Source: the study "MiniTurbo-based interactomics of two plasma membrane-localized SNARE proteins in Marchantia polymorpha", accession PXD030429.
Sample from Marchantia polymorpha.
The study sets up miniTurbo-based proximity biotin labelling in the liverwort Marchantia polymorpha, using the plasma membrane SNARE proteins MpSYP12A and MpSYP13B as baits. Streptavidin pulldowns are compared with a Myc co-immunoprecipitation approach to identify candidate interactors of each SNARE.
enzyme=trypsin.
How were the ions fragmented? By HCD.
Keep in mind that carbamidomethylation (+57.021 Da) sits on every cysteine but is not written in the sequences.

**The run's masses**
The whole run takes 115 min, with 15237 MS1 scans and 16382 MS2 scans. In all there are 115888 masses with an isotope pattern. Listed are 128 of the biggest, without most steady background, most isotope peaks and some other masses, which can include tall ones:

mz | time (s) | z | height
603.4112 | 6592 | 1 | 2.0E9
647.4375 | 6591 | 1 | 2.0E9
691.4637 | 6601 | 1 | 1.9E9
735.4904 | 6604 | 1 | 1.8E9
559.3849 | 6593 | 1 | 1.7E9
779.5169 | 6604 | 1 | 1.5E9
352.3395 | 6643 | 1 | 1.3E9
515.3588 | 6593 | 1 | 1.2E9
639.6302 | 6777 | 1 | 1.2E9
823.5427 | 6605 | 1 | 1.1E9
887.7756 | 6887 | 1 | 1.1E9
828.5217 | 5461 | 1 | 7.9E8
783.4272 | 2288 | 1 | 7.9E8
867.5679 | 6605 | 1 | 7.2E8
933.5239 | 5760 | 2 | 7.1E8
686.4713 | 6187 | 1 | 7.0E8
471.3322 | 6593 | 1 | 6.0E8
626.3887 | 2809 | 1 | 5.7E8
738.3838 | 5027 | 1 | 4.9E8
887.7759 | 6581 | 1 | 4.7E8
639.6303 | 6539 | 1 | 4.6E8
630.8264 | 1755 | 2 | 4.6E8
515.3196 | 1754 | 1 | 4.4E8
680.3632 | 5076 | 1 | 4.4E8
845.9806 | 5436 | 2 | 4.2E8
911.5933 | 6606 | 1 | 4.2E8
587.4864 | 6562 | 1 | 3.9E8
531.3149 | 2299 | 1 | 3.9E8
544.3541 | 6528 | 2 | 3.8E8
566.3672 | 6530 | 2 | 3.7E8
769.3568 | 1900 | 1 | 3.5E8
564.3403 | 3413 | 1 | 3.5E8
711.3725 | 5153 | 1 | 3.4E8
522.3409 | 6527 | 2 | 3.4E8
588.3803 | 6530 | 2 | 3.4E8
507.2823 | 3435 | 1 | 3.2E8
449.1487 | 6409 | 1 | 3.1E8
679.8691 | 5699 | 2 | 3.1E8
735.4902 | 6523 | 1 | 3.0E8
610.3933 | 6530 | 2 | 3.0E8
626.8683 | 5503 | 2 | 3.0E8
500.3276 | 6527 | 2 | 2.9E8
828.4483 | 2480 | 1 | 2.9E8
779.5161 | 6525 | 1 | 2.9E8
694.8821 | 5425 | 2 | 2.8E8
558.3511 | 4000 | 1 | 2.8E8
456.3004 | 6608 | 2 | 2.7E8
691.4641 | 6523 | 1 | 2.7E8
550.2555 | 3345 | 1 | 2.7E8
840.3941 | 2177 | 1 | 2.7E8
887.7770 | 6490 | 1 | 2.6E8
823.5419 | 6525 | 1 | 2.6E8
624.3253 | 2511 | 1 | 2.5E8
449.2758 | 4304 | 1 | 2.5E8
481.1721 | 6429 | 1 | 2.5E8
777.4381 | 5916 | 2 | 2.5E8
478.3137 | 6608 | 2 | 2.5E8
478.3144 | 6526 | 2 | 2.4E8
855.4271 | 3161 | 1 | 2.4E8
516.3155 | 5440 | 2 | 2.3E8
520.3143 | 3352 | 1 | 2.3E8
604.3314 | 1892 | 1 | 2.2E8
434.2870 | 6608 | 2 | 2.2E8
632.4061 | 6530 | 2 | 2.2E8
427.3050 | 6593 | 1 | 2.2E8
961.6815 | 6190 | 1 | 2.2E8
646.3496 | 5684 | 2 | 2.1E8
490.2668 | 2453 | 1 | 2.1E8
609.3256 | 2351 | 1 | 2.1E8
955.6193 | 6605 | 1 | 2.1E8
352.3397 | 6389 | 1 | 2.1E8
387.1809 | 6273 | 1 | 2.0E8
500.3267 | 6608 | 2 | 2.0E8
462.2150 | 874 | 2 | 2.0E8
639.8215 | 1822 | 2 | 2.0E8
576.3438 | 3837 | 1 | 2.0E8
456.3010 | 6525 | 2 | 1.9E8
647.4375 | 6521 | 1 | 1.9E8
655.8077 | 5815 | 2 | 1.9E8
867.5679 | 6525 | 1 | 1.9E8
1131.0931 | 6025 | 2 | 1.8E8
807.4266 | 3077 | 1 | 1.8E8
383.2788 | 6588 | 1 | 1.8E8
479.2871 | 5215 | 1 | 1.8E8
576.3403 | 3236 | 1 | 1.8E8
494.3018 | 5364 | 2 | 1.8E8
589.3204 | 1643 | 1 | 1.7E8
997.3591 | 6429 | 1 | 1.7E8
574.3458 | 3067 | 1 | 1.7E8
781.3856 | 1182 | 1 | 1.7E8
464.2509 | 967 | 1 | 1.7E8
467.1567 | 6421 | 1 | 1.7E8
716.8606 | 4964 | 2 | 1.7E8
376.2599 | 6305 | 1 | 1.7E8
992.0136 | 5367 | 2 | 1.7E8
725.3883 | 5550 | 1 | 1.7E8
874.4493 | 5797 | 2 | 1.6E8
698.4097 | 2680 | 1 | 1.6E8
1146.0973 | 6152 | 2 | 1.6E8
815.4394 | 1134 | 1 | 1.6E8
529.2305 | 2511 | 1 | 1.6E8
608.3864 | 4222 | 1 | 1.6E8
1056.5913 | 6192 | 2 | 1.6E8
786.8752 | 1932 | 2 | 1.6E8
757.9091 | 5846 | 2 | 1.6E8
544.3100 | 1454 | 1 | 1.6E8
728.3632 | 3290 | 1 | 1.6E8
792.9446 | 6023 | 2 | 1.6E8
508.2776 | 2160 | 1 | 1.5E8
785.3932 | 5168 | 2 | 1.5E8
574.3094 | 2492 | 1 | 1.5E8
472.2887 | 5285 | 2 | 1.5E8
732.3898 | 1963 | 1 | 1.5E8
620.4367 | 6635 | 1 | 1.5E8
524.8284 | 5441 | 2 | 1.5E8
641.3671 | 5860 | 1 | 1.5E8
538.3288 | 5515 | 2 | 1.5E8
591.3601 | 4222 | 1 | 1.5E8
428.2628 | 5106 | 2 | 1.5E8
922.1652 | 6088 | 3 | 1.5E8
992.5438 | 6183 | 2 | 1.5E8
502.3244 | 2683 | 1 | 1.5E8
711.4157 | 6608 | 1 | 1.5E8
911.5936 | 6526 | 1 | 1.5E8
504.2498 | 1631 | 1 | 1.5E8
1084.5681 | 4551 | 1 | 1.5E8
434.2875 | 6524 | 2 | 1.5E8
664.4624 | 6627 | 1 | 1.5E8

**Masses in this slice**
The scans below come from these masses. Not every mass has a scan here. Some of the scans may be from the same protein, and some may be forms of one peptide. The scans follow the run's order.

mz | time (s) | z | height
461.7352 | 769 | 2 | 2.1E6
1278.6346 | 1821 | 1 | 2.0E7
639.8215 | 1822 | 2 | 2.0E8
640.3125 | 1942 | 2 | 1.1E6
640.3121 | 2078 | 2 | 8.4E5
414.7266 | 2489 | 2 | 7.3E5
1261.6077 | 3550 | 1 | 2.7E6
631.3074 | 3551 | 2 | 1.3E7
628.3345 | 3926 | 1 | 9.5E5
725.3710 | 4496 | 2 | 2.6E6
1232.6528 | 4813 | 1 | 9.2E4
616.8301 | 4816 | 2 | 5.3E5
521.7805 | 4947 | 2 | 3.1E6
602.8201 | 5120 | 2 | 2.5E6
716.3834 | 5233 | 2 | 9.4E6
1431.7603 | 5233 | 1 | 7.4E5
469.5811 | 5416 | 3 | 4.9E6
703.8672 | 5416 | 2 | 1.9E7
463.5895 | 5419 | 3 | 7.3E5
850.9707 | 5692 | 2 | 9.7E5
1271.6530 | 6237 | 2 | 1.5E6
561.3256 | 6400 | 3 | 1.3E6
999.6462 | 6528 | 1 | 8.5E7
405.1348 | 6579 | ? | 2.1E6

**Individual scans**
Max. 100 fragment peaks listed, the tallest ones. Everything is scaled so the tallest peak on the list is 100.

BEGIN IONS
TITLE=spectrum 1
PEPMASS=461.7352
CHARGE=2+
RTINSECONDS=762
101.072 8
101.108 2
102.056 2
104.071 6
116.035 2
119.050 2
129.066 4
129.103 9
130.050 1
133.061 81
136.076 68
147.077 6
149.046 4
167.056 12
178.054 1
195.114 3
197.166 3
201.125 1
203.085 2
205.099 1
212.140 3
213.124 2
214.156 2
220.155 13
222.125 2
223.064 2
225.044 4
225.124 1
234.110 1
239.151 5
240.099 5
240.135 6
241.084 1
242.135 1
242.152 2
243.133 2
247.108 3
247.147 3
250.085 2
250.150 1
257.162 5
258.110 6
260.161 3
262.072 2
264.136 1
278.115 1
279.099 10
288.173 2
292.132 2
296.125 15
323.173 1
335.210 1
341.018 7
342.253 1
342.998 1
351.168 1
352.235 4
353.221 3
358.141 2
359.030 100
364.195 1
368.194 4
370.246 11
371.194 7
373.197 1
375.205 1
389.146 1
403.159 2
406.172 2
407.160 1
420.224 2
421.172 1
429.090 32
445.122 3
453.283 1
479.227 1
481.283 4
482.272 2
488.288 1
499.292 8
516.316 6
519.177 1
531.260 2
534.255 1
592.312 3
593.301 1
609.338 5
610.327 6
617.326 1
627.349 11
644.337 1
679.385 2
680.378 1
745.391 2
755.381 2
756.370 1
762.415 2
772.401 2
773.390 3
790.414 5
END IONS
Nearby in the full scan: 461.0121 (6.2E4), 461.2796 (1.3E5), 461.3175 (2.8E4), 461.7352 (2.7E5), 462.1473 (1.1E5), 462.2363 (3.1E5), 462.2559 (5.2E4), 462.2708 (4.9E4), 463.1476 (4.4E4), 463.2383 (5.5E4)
Annotated peaks: y1 at 133.061; y2 at 296.125; b2 at 257.162; b3 at 370.246; b4 at 499.292; b4++ at 250.150; b5 at 627.349; b6 at 790.414; y1-NH3 at 116.035; y2-H2O at 278.115; y2-NH3 at 279.099; y3-H2O at 406.172; y3-NH3 at 407.160; b2-H2O at 239.151; b2-NH3 at 240.135; b3-H2O at 352.235; b3-NH3 at 353.221; b4-H2O at 481.283; b5-H2O at 609.338; b5-NH3 at 610.327; b6-H2O at 772.401; b6-NH3 at 773.390; a1 at 101.108; a3 at 342.253; a6 at 762.415; QI-CO internal at 214.156; IE-H2O internal at 225.124; EQ-H2O internal at 240.099; QI internal at 242.152; IE internal at 243.133; EQ internal at 258.110; QY-CO internal at 264.136; QY internal at 292.132; QIE internal at 371.194; EQY internal at 421.172; IEQY internal at 534.255; imm. Q at 101.072; imm. E at 102.056; imm. Y at 136.076
Interpretation: KQIEQYN (prob. 98%)
Protein: ATP synthase subunit alpha, chloroplastic (atpA, P06283)

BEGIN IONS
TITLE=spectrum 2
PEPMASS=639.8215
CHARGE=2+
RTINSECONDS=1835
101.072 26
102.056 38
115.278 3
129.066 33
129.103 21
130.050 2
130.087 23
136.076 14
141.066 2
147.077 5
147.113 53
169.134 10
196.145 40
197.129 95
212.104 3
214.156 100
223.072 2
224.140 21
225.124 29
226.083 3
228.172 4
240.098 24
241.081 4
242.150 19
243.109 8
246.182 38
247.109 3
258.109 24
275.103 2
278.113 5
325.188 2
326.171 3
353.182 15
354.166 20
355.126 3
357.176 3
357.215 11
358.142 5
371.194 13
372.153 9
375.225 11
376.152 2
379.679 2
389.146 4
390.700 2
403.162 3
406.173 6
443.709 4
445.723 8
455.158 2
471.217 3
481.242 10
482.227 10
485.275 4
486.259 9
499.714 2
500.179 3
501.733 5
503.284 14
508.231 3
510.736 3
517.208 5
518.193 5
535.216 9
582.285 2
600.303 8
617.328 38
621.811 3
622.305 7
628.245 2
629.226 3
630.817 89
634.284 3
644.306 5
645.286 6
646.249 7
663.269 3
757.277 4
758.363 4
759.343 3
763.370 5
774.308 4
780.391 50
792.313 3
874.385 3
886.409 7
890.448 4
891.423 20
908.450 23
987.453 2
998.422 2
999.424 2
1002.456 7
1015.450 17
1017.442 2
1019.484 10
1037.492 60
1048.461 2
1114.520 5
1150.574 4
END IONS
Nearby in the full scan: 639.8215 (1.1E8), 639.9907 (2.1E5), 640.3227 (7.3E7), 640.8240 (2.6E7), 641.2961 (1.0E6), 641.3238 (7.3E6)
Annotated peaks: y1 at 147.113; y2 at 246.182; y3 at 375.225; y4 at 503.284; y5 at 617.328; y6 at 780.391; y6++ at 390.700; y7 at 908.450; y8 at 1037.492; y9 at 1150.574; b2 at 242.150; b3 at 371.194; y1-H2O at 129.103; y1-NH3 at 130.087; y2-H2O at 228.172; y3-H2O at 357.215; y4-H2O at 485.275; y4-NH3 at 486.259; y5-NH3 at 600.303; y6-NH3 at 763.370; y7-NH3 at 891.423; y7-H2O++ at 445.723; y8-H2O at 1019.484; y8-NH3++ at 510.736; b2-H2O at 224.140; b2-NH3 at 225.124; b3-H2O at 353.182; b3-NH3 at 354.166; b4-H2O at 481.242; b4-NH3 at 482.227; b5-H2O at 644.306; b5-NH3 at 645.286; b7-H2O at 886.409; b8-H2O at 1015.450; b9-H2O at 1114.520; a1 at 101.072; a2 at 214.156; precursor-H2O++ at 630.817; EQ-H2O internal at 240.098; NQ internal at 243.109; EQ internal at 258.109; YN internal at 278.113; QEV internal at 357.176; NQE internal at 372.153; QYN internal at 406.173; EQYN internal at 535.216; imm. E at 102.056; imm. Y at 136.076
Interpretation: QIEQYNQEVK (prob. 99%)
Protein: ATP synthase subunit alpha, chloroplastic (atpA, P06283)

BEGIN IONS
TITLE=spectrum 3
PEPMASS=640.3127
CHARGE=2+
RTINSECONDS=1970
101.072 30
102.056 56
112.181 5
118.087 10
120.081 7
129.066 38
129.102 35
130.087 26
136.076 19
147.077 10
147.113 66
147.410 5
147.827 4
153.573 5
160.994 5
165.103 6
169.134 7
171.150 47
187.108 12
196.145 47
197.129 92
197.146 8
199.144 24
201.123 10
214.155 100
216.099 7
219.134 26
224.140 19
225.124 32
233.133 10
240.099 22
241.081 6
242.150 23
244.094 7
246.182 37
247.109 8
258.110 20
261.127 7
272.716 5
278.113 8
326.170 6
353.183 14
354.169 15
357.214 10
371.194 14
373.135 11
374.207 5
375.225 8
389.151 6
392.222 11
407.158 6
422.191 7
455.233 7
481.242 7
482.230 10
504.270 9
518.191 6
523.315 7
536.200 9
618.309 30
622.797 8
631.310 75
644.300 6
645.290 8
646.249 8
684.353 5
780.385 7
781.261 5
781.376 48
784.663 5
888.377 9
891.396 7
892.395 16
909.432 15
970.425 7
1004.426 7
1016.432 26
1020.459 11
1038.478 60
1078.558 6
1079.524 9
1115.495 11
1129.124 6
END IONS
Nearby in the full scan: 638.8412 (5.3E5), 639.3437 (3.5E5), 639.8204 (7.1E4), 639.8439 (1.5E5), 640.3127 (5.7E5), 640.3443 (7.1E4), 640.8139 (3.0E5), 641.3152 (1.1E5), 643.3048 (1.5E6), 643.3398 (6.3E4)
Compared with scan 2, the neutral mass is about 0.98 Da heavier. The peaks in common include that scan's b2, b3, y1, y2 and y3. Moved by the same mass: scan 2's y4 to 504.270, y5 to 618.309, y6 to 781.376, y7 to 909.432, y8 to 1038.478.
Annotated peaks: y1 at 147.113; y2 at 246.182; y3 at 375.225; y4 at 504.270; y5 at 618.309; y6 at 781.376; y7 at 909.432; y8 at 1038.478; b2 at 242.150; b3 at 371.194; y1-H2O at 129.102; y1-NH3 at 130.087; y3-H2O at 357.214; y8-H2O at 1020.459; b2-H2O at 224.140; b2-NH3 at 225.124; b3-H2O at 353.183; b3-NH3 at 354.169; b4-H2O at 481.242; b4-NH3 at 482.230; b5-H2O at 644.300; b5-NH3 at 645.290; b7-NH3 at 888.377; b8-H2O at 1016.432; b9-H2O at 1115.495; a1 at 101.072; a2 at 214.155; precursor-H2O++ at 631.310; NQ[+0.9840]-CO internal at 216.099; EQ-H2O internal at 240.099; NQ[+0.9840] internal at 244.094; EQ internal at 258.110; YN internal at 278.113; NQ[+0.9840]E internal at 373.135; YNQ[+0.9840] internal at 407.158; YNQ[+0.9840]E internal at 536.200; imm. E at 102.056; imm. Y at 136.076
Interpretation: QIEQYNQ[+0.9840]EVK (prob. 90%); alternatively QIEQYN[+0.9840]QEVK (prob. 5%)
Protein: ATP synthase subunit alpha, chloroplastic (atpA, P06283)

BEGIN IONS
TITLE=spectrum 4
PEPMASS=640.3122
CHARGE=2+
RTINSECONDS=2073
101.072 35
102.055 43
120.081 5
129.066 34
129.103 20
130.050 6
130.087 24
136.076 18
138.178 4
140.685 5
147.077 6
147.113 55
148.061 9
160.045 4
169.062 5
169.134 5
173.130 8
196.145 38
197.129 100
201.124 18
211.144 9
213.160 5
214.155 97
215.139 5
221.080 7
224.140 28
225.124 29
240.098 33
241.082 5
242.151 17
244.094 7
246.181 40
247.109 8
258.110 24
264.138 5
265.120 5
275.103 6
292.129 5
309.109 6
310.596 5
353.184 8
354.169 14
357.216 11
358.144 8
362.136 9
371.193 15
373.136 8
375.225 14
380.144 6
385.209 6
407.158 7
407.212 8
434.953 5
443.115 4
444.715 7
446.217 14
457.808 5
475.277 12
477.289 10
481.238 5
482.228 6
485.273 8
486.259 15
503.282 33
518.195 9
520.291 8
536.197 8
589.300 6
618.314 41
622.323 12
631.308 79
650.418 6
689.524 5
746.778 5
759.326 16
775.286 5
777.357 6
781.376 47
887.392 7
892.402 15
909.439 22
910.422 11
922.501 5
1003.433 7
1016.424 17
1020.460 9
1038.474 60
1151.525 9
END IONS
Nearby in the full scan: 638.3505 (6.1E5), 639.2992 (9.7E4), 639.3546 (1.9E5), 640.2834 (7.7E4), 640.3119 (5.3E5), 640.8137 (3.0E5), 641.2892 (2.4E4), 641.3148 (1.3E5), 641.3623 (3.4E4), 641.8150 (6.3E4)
The same precursor as scan 3, but 2 min later. A modification may sit on another residue here, which would move the fragments between the two sites. Recurring here: scan 3's b3, y1, y2, y3, y5, y6, y7 and y8.
Annotated peaks: y1 at 147.113; y2 at 246.181; y3 at 375.225; y4 at 503.282; y5 at 618.314; y6 at 781.376; y7 at 909.439; y8 at 1038.474; b2 at 242.151; b3 at 371.193; y1-H2O at 129.103; y1-NH3 at 130.087; y3-H2O at 357.216; y4-H2O at 485.273; y4-NH3 at 486.259; y7-NH3 at 892.402; y7-H2O++ at 446.217; y8-H2O at 1020.460; b2-H2O at 224.140; b2-NH3 at 225.124; b3-H2O at 353.184; b3-NH3 at 354.169; b4-H2O at 481.238; b4-NH3 at 482.228; b6-H2O at 759.326; b7-H2O at 887.392; b8-H2O at 1016.424; a1 at 101.072; a2 at 214.155; precursor-H2O++ at 631.308; EQ-H2O internal at 240.098; N[+0.9840]Q internal at 244.094; EQ internal at 258.110; QY-CO internal at 264.138; QY internal at 292.129; N[+0.9840]QE internal at 373.136; QYN[+0.9840] internal at 407.158; EQYN[+0.9840] internal at 536.197; imm. E at 102.055; imm. Y at 136.076
Interpretation: QIEQYN[+0.9840]QEVK (prob. 99%)
Protein: ATP synthase subunit alpha, chloroplastic (atpA, P06283)

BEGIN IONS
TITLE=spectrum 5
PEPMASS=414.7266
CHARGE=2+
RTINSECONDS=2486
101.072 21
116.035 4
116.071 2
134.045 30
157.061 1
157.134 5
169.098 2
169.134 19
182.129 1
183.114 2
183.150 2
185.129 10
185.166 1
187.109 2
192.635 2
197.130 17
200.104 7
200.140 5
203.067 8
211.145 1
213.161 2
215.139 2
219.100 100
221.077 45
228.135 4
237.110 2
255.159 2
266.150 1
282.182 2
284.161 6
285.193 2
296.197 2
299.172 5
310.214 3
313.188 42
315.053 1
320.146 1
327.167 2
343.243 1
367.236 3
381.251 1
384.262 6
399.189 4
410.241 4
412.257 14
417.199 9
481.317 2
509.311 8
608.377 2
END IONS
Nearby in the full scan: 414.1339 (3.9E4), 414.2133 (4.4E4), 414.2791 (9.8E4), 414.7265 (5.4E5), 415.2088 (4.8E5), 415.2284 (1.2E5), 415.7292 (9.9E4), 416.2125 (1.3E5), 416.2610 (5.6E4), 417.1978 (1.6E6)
Annotated peaks: y1 at 134.045; y2 at 221.077; y3 at 320.146; y4 at 417.199; b2 at 185.129; b3 at 313.188; b4 at 412.257; b5 at 509.311; b6 at 608.377; y1-H2O at 116.035; y2-H2O at 203.067; y4-H2O at 399.189; a2 at 157.134; a3 at 285.193; a4 at 384.262; a5 at 481.317; VS-H2O internal at 169.098; VP-CO internal at 169.134; VS internal at 187.109; VP internal at 197.130; AQ internal at 200.104; QV-CO internal at 200.140; QV internal at 228.135; PVS-H2O internal at 266.150; PVS internal at 284.161; VPV internal at 296.197; AQV internal at 299.172; imm. Q at 101.072
Interpretation: IAQVPVSD (prob. 99%)
Protein: a variant or close relative of ATP synthase subunit alpha, chloroplastic (atpA, P06283)

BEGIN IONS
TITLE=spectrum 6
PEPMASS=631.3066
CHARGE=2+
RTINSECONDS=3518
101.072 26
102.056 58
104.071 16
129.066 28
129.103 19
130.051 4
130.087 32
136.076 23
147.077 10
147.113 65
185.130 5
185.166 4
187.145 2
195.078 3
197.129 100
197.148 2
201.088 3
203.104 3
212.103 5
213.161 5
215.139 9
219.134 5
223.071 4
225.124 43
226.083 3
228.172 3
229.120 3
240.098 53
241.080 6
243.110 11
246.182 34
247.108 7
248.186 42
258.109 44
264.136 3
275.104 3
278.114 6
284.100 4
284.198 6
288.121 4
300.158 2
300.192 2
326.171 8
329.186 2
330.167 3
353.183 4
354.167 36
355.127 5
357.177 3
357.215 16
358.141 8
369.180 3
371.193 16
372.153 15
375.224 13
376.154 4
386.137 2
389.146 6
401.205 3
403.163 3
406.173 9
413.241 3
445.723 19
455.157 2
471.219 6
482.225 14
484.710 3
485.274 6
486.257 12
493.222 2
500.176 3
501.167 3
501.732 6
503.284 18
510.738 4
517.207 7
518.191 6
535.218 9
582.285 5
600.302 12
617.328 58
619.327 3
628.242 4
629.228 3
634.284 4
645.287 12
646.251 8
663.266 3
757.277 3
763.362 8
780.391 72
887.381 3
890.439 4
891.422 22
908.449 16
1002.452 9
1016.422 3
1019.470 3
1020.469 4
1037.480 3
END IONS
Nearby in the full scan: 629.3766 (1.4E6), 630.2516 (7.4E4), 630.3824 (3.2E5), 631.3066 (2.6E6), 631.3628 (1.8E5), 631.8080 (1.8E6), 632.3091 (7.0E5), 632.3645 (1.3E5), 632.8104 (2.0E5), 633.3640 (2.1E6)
Compared with scan 2, the neutral mass is about 17.03 Da lighter. Shared peaks include that scan's y1, y2, y3, y4, y5, y6 and y7. Shifted by that mass: that scan's b2 to 225.124, b3 to 354.167.
Annotated peaks: y1 at 147.113; y2 at 246.182; y3 at 375.224; y4 at 503.284; y5 at 617.328; y6 at 780.391; y7 at 908.449; b2 at 225.124; b3 at 354.167; b4 at 482.225; b5 at 645.287; y1-H2O at 129.103; y1-NH3 at 130.087; y2-H2O at 228.172; y3-H2O at 357.215; y4-H2O at 485.274; y4-NH3 at 486.257; y5-NH3 at 600.302; y5-H2O++ at 300.158; y6-NH3 at 763.362; y7-H2O at 890.439; y7-NH3 at 891.422; y7-H2O++ at 445.723; y8-NH3 at 1020.469; y8-NH3++ at 510.738; a2 at 197.129; a3 at 326.171; EV internal at 229.120; EQ-H2O internal at 240.098; NQ internal at 243.110; EQ internal at 258.109; YN internal at 278.114; IEQ-H2O internal at 353.183; QEV internal at 357.177; IEQ internal at 371.193; NQE internal at 372.153; QYN internal at 406.173; NQEV internal at 471.219; EQYN internal at 535.218; imm. Q at 101.072; imm. E at 102.056; imm. Y at 136.076
Interpretation: [-17.0265]-QIEQYNQEVK (prob. 99%)
Protein: ATP synthase subunit alpha, chloroplastic (atpA, P06283)

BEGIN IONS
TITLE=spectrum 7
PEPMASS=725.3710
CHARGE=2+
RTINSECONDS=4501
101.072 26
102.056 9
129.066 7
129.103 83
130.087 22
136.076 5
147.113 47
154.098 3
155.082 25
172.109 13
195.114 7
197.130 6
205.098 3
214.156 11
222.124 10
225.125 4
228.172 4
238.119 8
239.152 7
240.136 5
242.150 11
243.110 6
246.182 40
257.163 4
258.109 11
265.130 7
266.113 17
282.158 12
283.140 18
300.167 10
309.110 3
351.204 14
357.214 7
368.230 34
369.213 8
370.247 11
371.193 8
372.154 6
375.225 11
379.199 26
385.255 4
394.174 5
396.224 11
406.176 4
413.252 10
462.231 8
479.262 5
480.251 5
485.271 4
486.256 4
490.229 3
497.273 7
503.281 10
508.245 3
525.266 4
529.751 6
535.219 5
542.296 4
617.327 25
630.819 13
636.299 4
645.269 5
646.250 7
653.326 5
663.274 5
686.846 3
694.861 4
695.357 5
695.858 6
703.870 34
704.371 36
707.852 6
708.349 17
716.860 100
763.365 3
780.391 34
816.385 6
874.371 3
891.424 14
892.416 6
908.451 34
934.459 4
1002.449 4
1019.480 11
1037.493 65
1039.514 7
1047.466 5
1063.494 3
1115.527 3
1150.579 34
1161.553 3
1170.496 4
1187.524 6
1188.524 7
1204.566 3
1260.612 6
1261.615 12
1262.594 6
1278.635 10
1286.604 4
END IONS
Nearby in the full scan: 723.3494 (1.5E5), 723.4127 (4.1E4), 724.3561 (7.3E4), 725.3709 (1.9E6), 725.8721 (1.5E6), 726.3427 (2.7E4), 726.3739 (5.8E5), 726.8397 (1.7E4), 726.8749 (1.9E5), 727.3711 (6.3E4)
Compared with scan 2, the neutral mass is about 171.10 Da heavier. Shared peaks include scan 2's y2, y3, y4, y5, y6, y7, y8 and y9. Shifted by that mass: that scan's b2 to 413.252 (b3 here), b3 to 542.296 (b4 here).
Annotated peaks: y1 at 147.113; y2 at 246.182; y3 at 375.225; y4 at 503.281; y5 at 617.327; y6 at 780.391; y7 at 908.451; y8 at 1037.493; y9 at 1150.579; y10 at 1278.635; b1 at 172.109; b2 at 300.167; b3 at 413.252; b4 at 542.296; b9 at 1204.566; y1-H2O at 129.103; y1-NH3 at 130.087; y2-H2O at 228.172; y3-H2O at 357.214; y4-H2O at 485.271; y4-NH3 at 486.256; y6-NH3 at 763.365; y7-NH3 at 891.424; y8-H2O at 1019.480; y10-NH3 at 1261.615; y10-H2O++ at 630.819; b2-H2O at 282.158; b2-NH3 at 283.140; b3-NH3 at 396.224; b4-NH3 at 525.266; b5-NH3 at 653.326; b6-NH3 at 816.385; b8-NH3++ at 529.751; b10-NH3 at 1286.604; a3 at 385.255; precursor-NH3++ at 716.860; QI-CO internal at 214.156; QI internal at 242.150; NQ internal at 243.110; EQ internal at 258.109; QIE internal at 371.193; NQE internal at 372.154; QYN internal at 406.176; EQYN internal at 535.219; imm. Q at 101.072; imm. E at 102.056; imm. Y at 136.076
Interpretation: [+43.0058]-KQIEQYNQEVK (prob. 90%)
Protein: ATP synthase subunit alpha, chloroplastic (atpA, P06283)

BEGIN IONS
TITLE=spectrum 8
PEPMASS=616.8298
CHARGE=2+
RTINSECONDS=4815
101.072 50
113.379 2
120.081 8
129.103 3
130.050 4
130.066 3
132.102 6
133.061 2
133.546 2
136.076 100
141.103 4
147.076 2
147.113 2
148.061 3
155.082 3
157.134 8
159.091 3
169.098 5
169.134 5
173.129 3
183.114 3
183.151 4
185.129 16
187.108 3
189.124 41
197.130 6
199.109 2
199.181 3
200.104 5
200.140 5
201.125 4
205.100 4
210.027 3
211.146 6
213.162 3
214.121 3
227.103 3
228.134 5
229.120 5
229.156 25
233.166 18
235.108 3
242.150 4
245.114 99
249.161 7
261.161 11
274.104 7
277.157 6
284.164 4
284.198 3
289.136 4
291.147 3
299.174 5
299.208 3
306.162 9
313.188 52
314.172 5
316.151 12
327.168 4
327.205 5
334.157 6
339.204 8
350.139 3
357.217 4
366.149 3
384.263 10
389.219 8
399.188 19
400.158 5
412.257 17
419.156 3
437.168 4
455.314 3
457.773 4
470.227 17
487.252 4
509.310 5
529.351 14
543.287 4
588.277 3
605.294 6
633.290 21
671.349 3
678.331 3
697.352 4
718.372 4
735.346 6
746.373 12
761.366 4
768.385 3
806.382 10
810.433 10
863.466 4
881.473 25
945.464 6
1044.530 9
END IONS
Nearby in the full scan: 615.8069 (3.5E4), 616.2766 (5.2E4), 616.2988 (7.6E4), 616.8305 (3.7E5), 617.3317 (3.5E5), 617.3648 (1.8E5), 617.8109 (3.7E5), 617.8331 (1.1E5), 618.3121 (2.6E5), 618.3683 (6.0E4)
Compared with scan 5, this peptide measures about 404.21 Da heavier. Recurring here: that scan's b2, b3, b4 and b5.
Annotated peaks: y2 at 189.124; b2 at 185.129; b3 at 313.188; b4 at 412.257; b5 at 509.310; b8 at 810.433; b9 at 881.473; b10 at 1044.530; b9-H2O at 863.466; a2 at 157.134; a4 at 384.263; SDA internal at 274.104; PVS internal at 284.164; AQV internal at 299.174; PVSD internal at 399.188; SDAY internal at 437.168; PVSDA internal at 470.227; PVSDAY internal at 633.290; imm. Q at 101.072; imm. Y at 136.076
Interpretation: IAQVPVSDAYLG (prob. 99%)
Protein: a variant or close relative of ATP synthase subunit alpha, chloroplastic (atpA, P06283)

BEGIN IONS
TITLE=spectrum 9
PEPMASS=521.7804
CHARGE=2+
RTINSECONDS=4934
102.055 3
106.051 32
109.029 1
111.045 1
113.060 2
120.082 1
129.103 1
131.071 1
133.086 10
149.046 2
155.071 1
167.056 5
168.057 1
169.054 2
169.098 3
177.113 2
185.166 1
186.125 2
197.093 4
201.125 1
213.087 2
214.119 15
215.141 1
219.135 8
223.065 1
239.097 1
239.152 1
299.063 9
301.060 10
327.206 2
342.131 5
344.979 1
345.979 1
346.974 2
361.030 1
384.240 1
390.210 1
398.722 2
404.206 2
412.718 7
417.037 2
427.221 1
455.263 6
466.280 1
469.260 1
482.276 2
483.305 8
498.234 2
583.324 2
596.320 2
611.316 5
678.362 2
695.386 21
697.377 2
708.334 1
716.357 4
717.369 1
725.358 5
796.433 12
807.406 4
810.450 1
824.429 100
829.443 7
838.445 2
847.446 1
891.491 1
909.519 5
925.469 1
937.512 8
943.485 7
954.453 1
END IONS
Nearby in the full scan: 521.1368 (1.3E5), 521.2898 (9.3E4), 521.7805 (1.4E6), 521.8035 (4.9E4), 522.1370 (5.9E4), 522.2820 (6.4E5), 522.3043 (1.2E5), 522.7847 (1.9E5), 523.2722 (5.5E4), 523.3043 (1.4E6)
Annotated peaks: y1 at 106.051; y2 at 219.135; y6 at 716.357; y7 at 829.443; y8 at 943.485; b2 at 214.119; b3 at 327.206; b4 at 483.305; b6 at 695.386; b7 at 824.429; b7++ at 412.718; b8 at 937.512; b8++ at 469.260; y2-H2O at 201.125; y8-H2O at 925.469; b2-NH3 at 197.093; b4-NH3 at 466.280; b6-NH3 at 678.362; b7-NH3 at 807.406; b7-NH3++ at 404.206; a2 at 186.125; a7 at 796.433; a8 at 909.519; PD internal at 213.087; PDE internal at 342.131; IRPD internal at 482.276; RPDE internal at 498.234; imm. E at 102.055
Interpretation: VNIRPDEIS (prob. 99%)
Protein: ATP synthase subunit alpha, chloroplastic (atpA, P06283)

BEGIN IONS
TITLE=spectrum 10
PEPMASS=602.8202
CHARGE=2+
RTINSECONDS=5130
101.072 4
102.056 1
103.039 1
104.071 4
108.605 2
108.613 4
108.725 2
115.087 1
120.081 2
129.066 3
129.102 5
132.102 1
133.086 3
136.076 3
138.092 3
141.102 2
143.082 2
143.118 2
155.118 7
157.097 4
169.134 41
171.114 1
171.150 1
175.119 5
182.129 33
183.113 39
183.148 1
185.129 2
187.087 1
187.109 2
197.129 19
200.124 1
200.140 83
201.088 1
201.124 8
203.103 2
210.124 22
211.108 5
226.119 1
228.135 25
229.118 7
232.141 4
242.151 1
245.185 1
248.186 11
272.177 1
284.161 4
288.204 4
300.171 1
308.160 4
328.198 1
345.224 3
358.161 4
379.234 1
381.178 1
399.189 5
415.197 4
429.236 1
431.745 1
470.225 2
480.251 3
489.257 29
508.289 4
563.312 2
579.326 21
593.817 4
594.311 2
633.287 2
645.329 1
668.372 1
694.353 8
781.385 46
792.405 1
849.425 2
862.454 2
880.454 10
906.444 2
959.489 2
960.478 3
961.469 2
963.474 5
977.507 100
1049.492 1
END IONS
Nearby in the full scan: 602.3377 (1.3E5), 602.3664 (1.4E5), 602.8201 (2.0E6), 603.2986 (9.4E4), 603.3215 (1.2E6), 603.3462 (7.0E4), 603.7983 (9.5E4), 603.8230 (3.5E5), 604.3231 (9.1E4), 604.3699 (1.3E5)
Annotated peaks: y1 at 175.119; y2 at 232.141; y3 at 345.224; y4 at 508.289; y5 at 579.326; y6 at 694.353; y7 at 781.385; y8 at 880.454; y9 at 977.507; y9++ at 489.257; b2 at 228.135; y3-NH3 at 328.198; y9-H2O at 959.489; y9-NH3 at 960.478; y9-H2O++ at 480.251; b2-H2O at 210.124; b2-NH3 at 211.108; b3-NH3 at 308.160; a1 at 101.072; a2 at 200.140; precursor-H2O++ at 593.817; precursor-NH3++ at 594.311; LG-CO internal at 143.118; VP-CO internal at 169.134; LG internal at 171.114; VS internal at 187.109; VP internal at 197.129; PVS internal at 284.161; PVSD internal at 399.189; PVSDA internal at 470.225; PVSDAY internal at 633.287; imm. Y at 136.076
Interpretation: QVPVSDAYLGR (prob. 99%)
Protein: a variant or close relative of ATP synthase subunit alpha, chloroplastic (atpA, P06283)

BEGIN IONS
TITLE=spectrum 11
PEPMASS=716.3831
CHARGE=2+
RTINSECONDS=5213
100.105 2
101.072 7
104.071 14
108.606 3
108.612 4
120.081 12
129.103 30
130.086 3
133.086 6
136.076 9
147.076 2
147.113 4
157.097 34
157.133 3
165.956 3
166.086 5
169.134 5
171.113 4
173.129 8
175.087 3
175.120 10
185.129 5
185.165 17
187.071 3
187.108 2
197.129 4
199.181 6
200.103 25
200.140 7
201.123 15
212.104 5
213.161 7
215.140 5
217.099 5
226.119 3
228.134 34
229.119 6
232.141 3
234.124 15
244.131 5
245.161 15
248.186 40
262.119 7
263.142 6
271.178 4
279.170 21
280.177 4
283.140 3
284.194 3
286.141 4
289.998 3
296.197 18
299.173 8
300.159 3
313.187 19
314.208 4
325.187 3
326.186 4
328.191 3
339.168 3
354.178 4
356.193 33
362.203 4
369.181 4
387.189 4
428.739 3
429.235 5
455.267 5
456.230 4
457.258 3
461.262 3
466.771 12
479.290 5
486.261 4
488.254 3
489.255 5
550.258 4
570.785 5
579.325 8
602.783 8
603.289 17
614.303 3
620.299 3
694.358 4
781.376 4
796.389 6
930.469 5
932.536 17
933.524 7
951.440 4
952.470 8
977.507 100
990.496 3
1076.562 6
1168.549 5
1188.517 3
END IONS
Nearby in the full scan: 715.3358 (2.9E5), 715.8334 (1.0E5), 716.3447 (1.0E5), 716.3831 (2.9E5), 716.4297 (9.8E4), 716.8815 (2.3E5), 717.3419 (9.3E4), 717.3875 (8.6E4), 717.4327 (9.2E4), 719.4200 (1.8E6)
Relative to scan 10, the neutral mass is about 227.13 Da heavier. The peaks in common include that scan's y1, y2, y5, y6, y7, y9 and y9++. Shifted by that mass: scan 10's b2 to 455.267 (b4 here).
Annotated peaks: y1 at 175.120; y2 at 232.141; y5 at 579.325; y6 at 694.358; y7 at 781.376; y9 at 977.507; y9++ at 489.255; y10 at 1076.562; b1 at 157.097; b2 at 228.134; b3 at 356.193; b4 at 455.267; b3-NH3 at 339.168; a1 at 129.103; a2 at 200.140; VPV internal at 296.197; AQV internal at 299.173; QVP internal at 325.187; imm. Q at 101.072; imm. Y at 136.076
Interpretation: [+43.0058]-IAQVPVSDAYLGR (prob. 85%)
Protein: a variant or close relative of ATP synthase subunit alpha, chloroplastic (atpA, P06283)

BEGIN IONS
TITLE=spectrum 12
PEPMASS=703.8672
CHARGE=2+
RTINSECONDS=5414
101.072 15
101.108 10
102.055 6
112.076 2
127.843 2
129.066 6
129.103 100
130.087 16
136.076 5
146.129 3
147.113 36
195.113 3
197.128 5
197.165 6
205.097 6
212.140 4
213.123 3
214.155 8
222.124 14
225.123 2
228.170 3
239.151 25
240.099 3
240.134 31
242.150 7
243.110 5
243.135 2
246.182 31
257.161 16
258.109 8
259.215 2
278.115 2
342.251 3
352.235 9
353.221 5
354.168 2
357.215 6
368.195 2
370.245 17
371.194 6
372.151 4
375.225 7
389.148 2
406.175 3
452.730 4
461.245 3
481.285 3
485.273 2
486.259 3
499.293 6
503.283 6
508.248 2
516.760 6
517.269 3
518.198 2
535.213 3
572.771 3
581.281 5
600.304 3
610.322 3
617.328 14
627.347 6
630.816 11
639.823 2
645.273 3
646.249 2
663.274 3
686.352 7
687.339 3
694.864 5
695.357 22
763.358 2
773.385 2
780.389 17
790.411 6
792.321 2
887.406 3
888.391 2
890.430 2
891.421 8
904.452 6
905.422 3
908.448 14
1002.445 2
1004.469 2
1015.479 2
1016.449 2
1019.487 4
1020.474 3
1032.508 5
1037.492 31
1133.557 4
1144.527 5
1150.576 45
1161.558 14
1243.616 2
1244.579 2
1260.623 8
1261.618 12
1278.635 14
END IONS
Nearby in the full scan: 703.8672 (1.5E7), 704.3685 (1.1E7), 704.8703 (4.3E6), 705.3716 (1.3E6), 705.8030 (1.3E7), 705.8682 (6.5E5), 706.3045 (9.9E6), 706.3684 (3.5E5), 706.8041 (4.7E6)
Against scan 7, the neutral mass is about 43.01 Da lighter. Recurring here: that scan's y3, y4, y5, y6, y7, y8, y9 and y10. Moved by the same mass: scan 7's b2 to 257.161, b3 to 370.245, b4 to 499.293, b9 to 1161.558.
Annotated peaks: y1 at 147.113; y2 at 246.182; y3 at 375.225; y4 at 503.283; y5 at 617.328; y6 at 780.389; y7 at 908.448; y8 at 1037.492; y9 at 1150.576; y10 at 1278.635; y10++ at 639.823; b2 at 257.161; b3 at 370.245; b4 at 499.293; b5 at 627.347; b6 at 790.411; b7 at 904.452; b7++ at 452.730; b8 at 1032.508; b8++ at 516.760; b9 at 1161.558; b9++ at 581.281; b10 at 1260.623; b10++ at 630.816; y1-H2O at 129.103; y1-NH3 at 130.087; y2-H2O at 228.170; y3-H2O at 357.215; y4-H2O at 485.273; y4-NH3 at 486.259; y5-NH3 at 600.304; y6-NH3 at 763.358; y7-H2O at 890.430; y7-NH3 at 891.421; y8-H2O at 1019.487; y8-NH3 at 1020.474; y9-NH3 at 1133.557; y10-NH3 at 1261.618; b2-H2O at 239.151; b2-NH3 at 240.134; b3-H2O at 352.235; b3-NH3 at 353.221; b5-NH3 at 610.322; b6-NH3 at 773.385; b8-NH3 at 1015.479; b8-NH3++ at 508.248; b9-NH3 at 1144.527; b9-NH3++ at 572.771; a1 at 101.108; a3 at 342.251; precursor-H2O++ at 694.864; precursor-NH3++ at 695.357; QI-CO internal at 214.155; IE-H2O internal at 225.123; EQ-H2O internal at 240.099; QI internal at 242.150; NQ internal at 243.110; IE internal at 243.135; EQ internal at 258.109; YN internal at 278.115; QIE internal at 371.194; NQE internal at 372.151; QYN internal at 406.175; EQYN internal at 535.213; imm. Q at 101.072; imm. E at 102.055; imm. Y at 136.076
Interpretation: KQIEQYNQEVK (prob. 99%)
Protein: ATP synthase subunit alpha, chloroplastic (atpA, P06283)

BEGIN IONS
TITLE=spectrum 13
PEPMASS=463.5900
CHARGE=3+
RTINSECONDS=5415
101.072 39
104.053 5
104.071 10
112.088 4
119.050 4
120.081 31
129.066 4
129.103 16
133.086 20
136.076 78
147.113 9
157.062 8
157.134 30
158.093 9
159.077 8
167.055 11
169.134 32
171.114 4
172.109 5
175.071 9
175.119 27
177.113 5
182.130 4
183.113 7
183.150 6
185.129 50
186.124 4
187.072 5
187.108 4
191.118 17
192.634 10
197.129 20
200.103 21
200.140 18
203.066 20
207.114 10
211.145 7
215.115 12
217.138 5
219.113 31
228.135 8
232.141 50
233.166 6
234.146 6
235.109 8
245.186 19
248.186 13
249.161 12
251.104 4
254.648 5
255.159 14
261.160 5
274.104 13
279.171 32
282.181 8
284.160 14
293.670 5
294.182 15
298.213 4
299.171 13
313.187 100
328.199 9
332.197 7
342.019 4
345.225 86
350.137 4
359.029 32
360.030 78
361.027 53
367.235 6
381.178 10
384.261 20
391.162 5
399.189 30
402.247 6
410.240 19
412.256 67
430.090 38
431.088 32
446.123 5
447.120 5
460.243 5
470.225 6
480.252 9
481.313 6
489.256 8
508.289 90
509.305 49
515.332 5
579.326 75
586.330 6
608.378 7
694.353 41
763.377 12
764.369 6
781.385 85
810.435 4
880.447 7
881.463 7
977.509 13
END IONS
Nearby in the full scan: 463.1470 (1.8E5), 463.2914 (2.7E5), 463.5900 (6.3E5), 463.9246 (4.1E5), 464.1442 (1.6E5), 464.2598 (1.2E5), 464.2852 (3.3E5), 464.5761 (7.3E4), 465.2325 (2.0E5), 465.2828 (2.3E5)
Compared with scan 11, the neutral mass is about 43.00 Da lighter. The peaks in common include that scan's y1, y2, y5, y6, y7, y9 and y9++. Shifted by that mass: that scan's b2 to 185.129, b3 to 313.187, b4 to 412.256.
Annotated peaks: y1 at 175.119; y2 at 232.141; y3 at 345.225; y4 at 508.289; y4++ at 254.648; y5 at 579.326; y6 at 694.353; y7 at 781.385; y8 at 880.447; y9 at 977.509; y9++ at 489.256; b2 at 185.129; b3 at 313.187; b4 at 412.256; b5 at 509.305; b6 at 608.378; b8 at 810.435; y1-NH3 at 158.093; y2-NH3 at 215.115; y3-NH3 at 328.199; y7-H2O at 763.377; y9-H2O++ at 480.252; a2 at 157.134; a4 at 384.261; a5 at 481.313; DA-CO internal at 159.077; VP-CO internal at 169.134; LG internal at 171.114; AQ-CO internal at 172.109; SD-CO internal at 175.071; DA internal at 187.072; VS internal at 187.108; VP internal at 197.129; AQ internal at 200.103; QV-CO internal at 200.140; SD internal at 203.066; AY-CO internal at 207.114; QV internal at 228.135; AY internal at 235.109; SDA internal at 274.104; PVS internal at 284.160; AQV internal at 299.171; DAY internal at 350.137; PVSD internal at 399.189; PVSDA internal at 470.225; imm. Q at 101.072; imm. R-NH3 at 112.088; imm. Y at 136.076
Interpretation: IAQVPVSDAYLGR (prob. 99%)
Protein: a variant or close relative of ATP synthase subunit alpha, chloroplastic (atpA, P06283)

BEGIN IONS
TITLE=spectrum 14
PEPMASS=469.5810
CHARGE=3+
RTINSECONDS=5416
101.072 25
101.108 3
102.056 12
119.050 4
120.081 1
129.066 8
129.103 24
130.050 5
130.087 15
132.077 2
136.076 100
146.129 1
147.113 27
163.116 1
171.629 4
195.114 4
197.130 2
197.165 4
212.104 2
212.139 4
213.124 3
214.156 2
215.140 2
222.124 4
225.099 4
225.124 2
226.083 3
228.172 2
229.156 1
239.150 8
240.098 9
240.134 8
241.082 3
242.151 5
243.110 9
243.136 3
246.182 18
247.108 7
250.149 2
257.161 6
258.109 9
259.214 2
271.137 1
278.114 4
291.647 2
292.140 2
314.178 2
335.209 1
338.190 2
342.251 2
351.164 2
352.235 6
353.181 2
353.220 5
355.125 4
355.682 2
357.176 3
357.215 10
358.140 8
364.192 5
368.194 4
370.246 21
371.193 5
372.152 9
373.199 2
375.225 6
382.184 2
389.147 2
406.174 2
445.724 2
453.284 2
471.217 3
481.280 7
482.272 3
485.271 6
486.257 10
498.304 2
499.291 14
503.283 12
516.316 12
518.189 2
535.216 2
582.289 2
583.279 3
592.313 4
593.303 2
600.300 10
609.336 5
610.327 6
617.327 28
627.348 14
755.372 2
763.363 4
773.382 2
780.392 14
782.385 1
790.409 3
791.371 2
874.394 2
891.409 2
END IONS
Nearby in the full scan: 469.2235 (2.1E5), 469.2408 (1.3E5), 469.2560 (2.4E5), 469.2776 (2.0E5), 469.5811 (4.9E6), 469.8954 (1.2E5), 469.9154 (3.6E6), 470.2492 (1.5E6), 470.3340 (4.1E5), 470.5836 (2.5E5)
The same neutral mass as scan 12, at another charge and at about the same time. Recurring here: that scan's b5, b6, y1, y2, y3, y4, y5 and y6.
Annotated peaks: y1 at 147.113; y2 at 246.182; y3 at 375.225; y4 at 503.283; y5 at 617.327; y6 at 780.392; b2 at 257.161; b3 at 370.246; b4 at 499.291; b4++ at 250.149; b5 at 627.348; b5++ at 314.178; b6 at 790.409; y1-H2O at 129.103; y1-NH3 at 130.087; y2-H2O at 228.172; y2-NH3 at 229.156; y3-H2O at 357.215; y4-H2O at 485.271; y4-NH3 at 486.257; y5-NH3 at 600.300; y6-NH3 at 763.363; y6-NH3++ at 382.184; y7-H2O++ at 445.724; b2-H2O at 239.150; b2-NH3 at 240.134; b3-H2O at 352.235; b3-NH3 at 353.220; b4-H2O at 481.280; b5-H2O at 609.336; b5-NH3 at 610.327; b6-NH3 at 773.382; a1 at 101.108; a3 at 342.251; QI-CO internal at 214.156; IE-CO internal at 215.140; IE-H2O internal at 225.124; EQ-H2O internal at 240.098; QI internal at 242.151; NQ internal at 243.110; IE internal at 243.136; EQ internal at 258.109; YN internal at 278.114; QIE-H2O internal at 353.181; QEV internal at 357.176; QIE internal at 371.193; NQE internal at 372.152; QYN internal at 406.174; EQYN internal at 535.216; imm. Q at 101.072; imm. E at 102.056; imm. Y at 136.076
Interpretation: KQIEQYNQEVK (prob. 99%)
Protein: ATP synthase subunit alpha, chloroplastic (atpA, P06283)

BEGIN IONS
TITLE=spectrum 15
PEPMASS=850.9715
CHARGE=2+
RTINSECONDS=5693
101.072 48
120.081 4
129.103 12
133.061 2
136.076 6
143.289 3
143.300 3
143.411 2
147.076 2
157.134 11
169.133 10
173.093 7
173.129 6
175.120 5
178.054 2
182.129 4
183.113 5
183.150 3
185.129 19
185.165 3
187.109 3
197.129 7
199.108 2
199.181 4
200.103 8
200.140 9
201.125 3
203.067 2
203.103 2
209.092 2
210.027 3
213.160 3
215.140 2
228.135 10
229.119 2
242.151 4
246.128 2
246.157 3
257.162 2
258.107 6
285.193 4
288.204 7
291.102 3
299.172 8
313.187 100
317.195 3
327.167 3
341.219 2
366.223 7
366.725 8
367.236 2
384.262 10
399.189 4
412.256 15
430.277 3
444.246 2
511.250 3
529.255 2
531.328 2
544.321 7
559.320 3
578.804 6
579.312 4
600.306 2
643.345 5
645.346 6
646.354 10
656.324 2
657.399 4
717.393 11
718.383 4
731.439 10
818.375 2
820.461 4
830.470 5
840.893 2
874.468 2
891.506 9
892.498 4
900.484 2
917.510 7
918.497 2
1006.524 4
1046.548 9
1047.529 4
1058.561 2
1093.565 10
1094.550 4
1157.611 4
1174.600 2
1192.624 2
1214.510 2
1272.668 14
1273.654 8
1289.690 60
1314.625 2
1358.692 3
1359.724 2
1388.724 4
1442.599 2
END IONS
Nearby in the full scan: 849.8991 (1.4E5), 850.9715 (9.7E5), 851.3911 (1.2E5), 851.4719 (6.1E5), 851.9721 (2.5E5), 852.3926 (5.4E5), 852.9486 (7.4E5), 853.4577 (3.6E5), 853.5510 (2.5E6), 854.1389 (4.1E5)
Relative to scan 13, this peptide measures about 312.18 Da heavier. Recurring here: that scan's b2, b3 and b4. Moved by the same mass: scan 13's y2 to 544.321 (y5 here), y3 to 657.399 (y6 here), y4 to 820.461 (y7 here), y5 to 891.506 (y8 here), y6 to 1006.524 (y9 here).
Annotated peaks: y1 at 133.061; y5 at 544.321; y6 at 657.399; y7 at 820.461; y8 at 891.506; y9 at 1006.524; y10 at 1093.565; y11 at 1192.624; y12 at 1289.690; y12++ at 645.346; b2 at 185.129; b3 at 313.187; b4 at 412.256; b11 at 1157.611; y12-NH3 at 1272.668; a2 at 157.134; a3 at 285.193; a4 at 384.262; VP-CO internal at 169.133; VS internal at 187.109; VP internal at 197.129; AQ internal at 200.103; QV-CO internal at 200.140; SD internal at 203.067; QV internal at 228.135; AQV internal at 299.172; PVSD internal at 399.189; imm. Q at 101.072; imm. Y at 136.076
Interpretation: IAQVPVSDAYLGRVVN (prob. 99%)
Protein: a variant or close relative of ATP synthase subunit alpha, chloroplastic (atpA, P06283)

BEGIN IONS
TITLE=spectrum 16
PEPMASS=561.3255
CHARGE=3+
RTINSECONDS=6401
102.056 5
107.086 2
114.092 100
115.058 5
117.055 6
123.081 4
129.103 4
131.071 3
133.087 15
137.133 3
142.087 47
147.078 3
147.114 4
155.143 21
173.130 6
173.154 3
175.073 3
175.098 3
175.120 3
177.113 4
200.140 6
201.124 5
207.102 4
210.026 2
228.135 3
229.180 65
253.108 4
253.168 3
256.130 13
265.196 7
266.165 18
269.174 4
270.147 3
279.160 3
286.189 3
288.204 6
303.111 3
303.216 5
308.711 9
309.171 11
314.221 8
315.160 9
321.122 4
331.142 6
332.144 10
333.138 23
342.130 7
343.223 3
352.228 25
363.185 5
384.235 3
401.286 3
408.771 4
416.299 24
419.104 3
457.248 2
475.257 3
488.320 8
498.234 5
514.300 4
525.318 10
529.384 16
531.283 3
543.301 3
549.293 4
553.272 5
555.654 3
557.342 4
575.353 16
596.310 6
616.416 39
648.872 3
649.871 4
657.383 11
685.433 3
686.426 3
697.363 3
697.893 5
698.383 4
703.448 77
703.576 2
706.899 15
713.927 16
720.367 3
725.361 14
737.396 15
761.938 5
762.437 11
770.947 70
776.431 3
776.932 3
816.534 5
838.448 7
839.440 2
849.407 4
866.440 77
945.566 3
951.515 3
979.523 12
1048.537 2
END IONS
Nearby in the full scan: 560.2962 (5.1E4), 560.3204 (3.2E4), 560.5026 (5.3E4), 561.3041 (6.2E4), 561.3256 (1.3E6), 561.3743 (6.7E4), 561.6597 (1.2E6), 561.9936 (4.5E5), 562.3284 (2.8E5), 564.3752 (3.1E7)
Annotated peaks: y1 at 147.114; y2 at 303.216; y3 at 416.299; y4 at 529.384; y4++ at 265.196; y5 at 616.416; y5++ at 308.711; y6 at 703.448; y6++ at 352.228; y7 at 816.534; y7++ at 408.771; y11++ at 657.383; y12++ at 713.927; y13++ at 770.947; y13+++ at 514.300; b1 at 142.087; b2 at 256.130; b4 at 525.318; b6 at 737.396; b7 at 866.440; b8 at 979.523; y1-H2O at 129.103; y2-NH3 at 286.189; y3-NH3++ at 200.140; y6-H2O at 685.433; y6-NH3 at 686.426; y6-H2O++ at 343.223; y11-NH3++ at 648.872; y13-H2O++ at 761.938; y13-NH3++ at 762.437; b6-NH3 at 720.367; b7-NH3 at 849.407; b9-H2O at 1048.537; a1 at 114.092; a2 at 228.135; a7 at 838.448; precursor-NH3+++ at 555.654; SS-CO internal at 147.078; IS-CO internal at 173.130; SS internal at 175.073; IS internal at 201.124; PDE internal at 342.130; NIR internal at 384.235; RPDE internal at 498.234; imm. E at 102.056
Interpretation: [+42.0106]-VNIRPDEISSIIRK (prob. 99%)
Protein: ATP synthase subunit alpha, chloroplastic (atpA, P06283)

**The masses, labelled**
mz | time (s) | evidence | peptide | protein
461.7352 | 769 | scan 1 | KQIEQYN | atpA
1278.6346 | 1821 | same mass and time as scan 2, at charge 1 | QIEQYNQEVK | atpA
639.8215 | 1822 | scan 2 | QIEQYNQEVK | atpA
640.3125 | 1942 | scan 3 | QIEQYNQ[+0.9840]EVK (site uncertain) | atpA
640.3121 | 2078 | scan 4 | QIEQYN[+0.9840]QEVK | atpA
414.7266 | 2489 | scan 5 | IAQVPVSD | a variant or close relative of atpA
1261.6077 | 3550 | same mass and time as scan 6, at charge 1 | [-17.0265]-QIEQYNQEVK | atpA
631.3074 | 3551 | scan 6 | [-17.0265]-QIEQYNQEVK | atpA
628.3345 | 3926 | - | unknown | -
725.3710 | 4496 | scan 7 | [+43.0058]-KQIEQYNQEVK | atpA
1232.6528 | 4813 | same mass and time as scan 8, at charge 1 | IAQVPVSDAYLG | a variant or close relative of atpA
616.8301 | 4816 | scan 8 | IAQVPVSDAYLG | a variant or close relative of atpA
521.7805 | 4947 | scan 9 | VNIRPDEIS | atpA
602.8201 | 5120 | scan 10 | QVPVSDAYLGR | a variant or close relative of atpA
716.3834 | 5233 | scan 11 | [+43.0058]-IAQVPVSDAYLGR | a variant or close relative of atpA
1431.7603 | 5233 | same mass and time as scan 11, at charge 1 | [+43.0058]-IAQVPVSDAYLGR | a variant or close relative of atpA
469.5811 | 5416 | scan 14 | KQIEQYNQEVK | atpA
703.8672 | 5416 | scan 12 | KQIEQYNQEVK | atpA
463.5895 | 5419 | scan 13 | IAQVPVSDAYLGR | a variant or close relative of atpA
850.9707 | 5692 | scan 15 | IAQVPVSDAYLGRVVN | a variant or close relative of atpA
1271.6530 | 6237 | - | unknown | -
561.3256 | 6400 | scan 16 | [+42.0106]-VNIRPDEISSIIRK | atpA
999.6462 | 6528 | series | likely an ethoxylated polymer, one of a series 44.026 Da apart in neutral mass | -
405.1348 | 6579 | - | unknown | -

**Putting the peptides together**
- Scans 1, 2, 3, 4, 5, 6, 7, 8, 9, 10, 11, 12, 13, 14, 15 and 16: 10 peptides of ATP synthase subunit alpha, chloroplastic (atpA, P06283) or of its close relatives.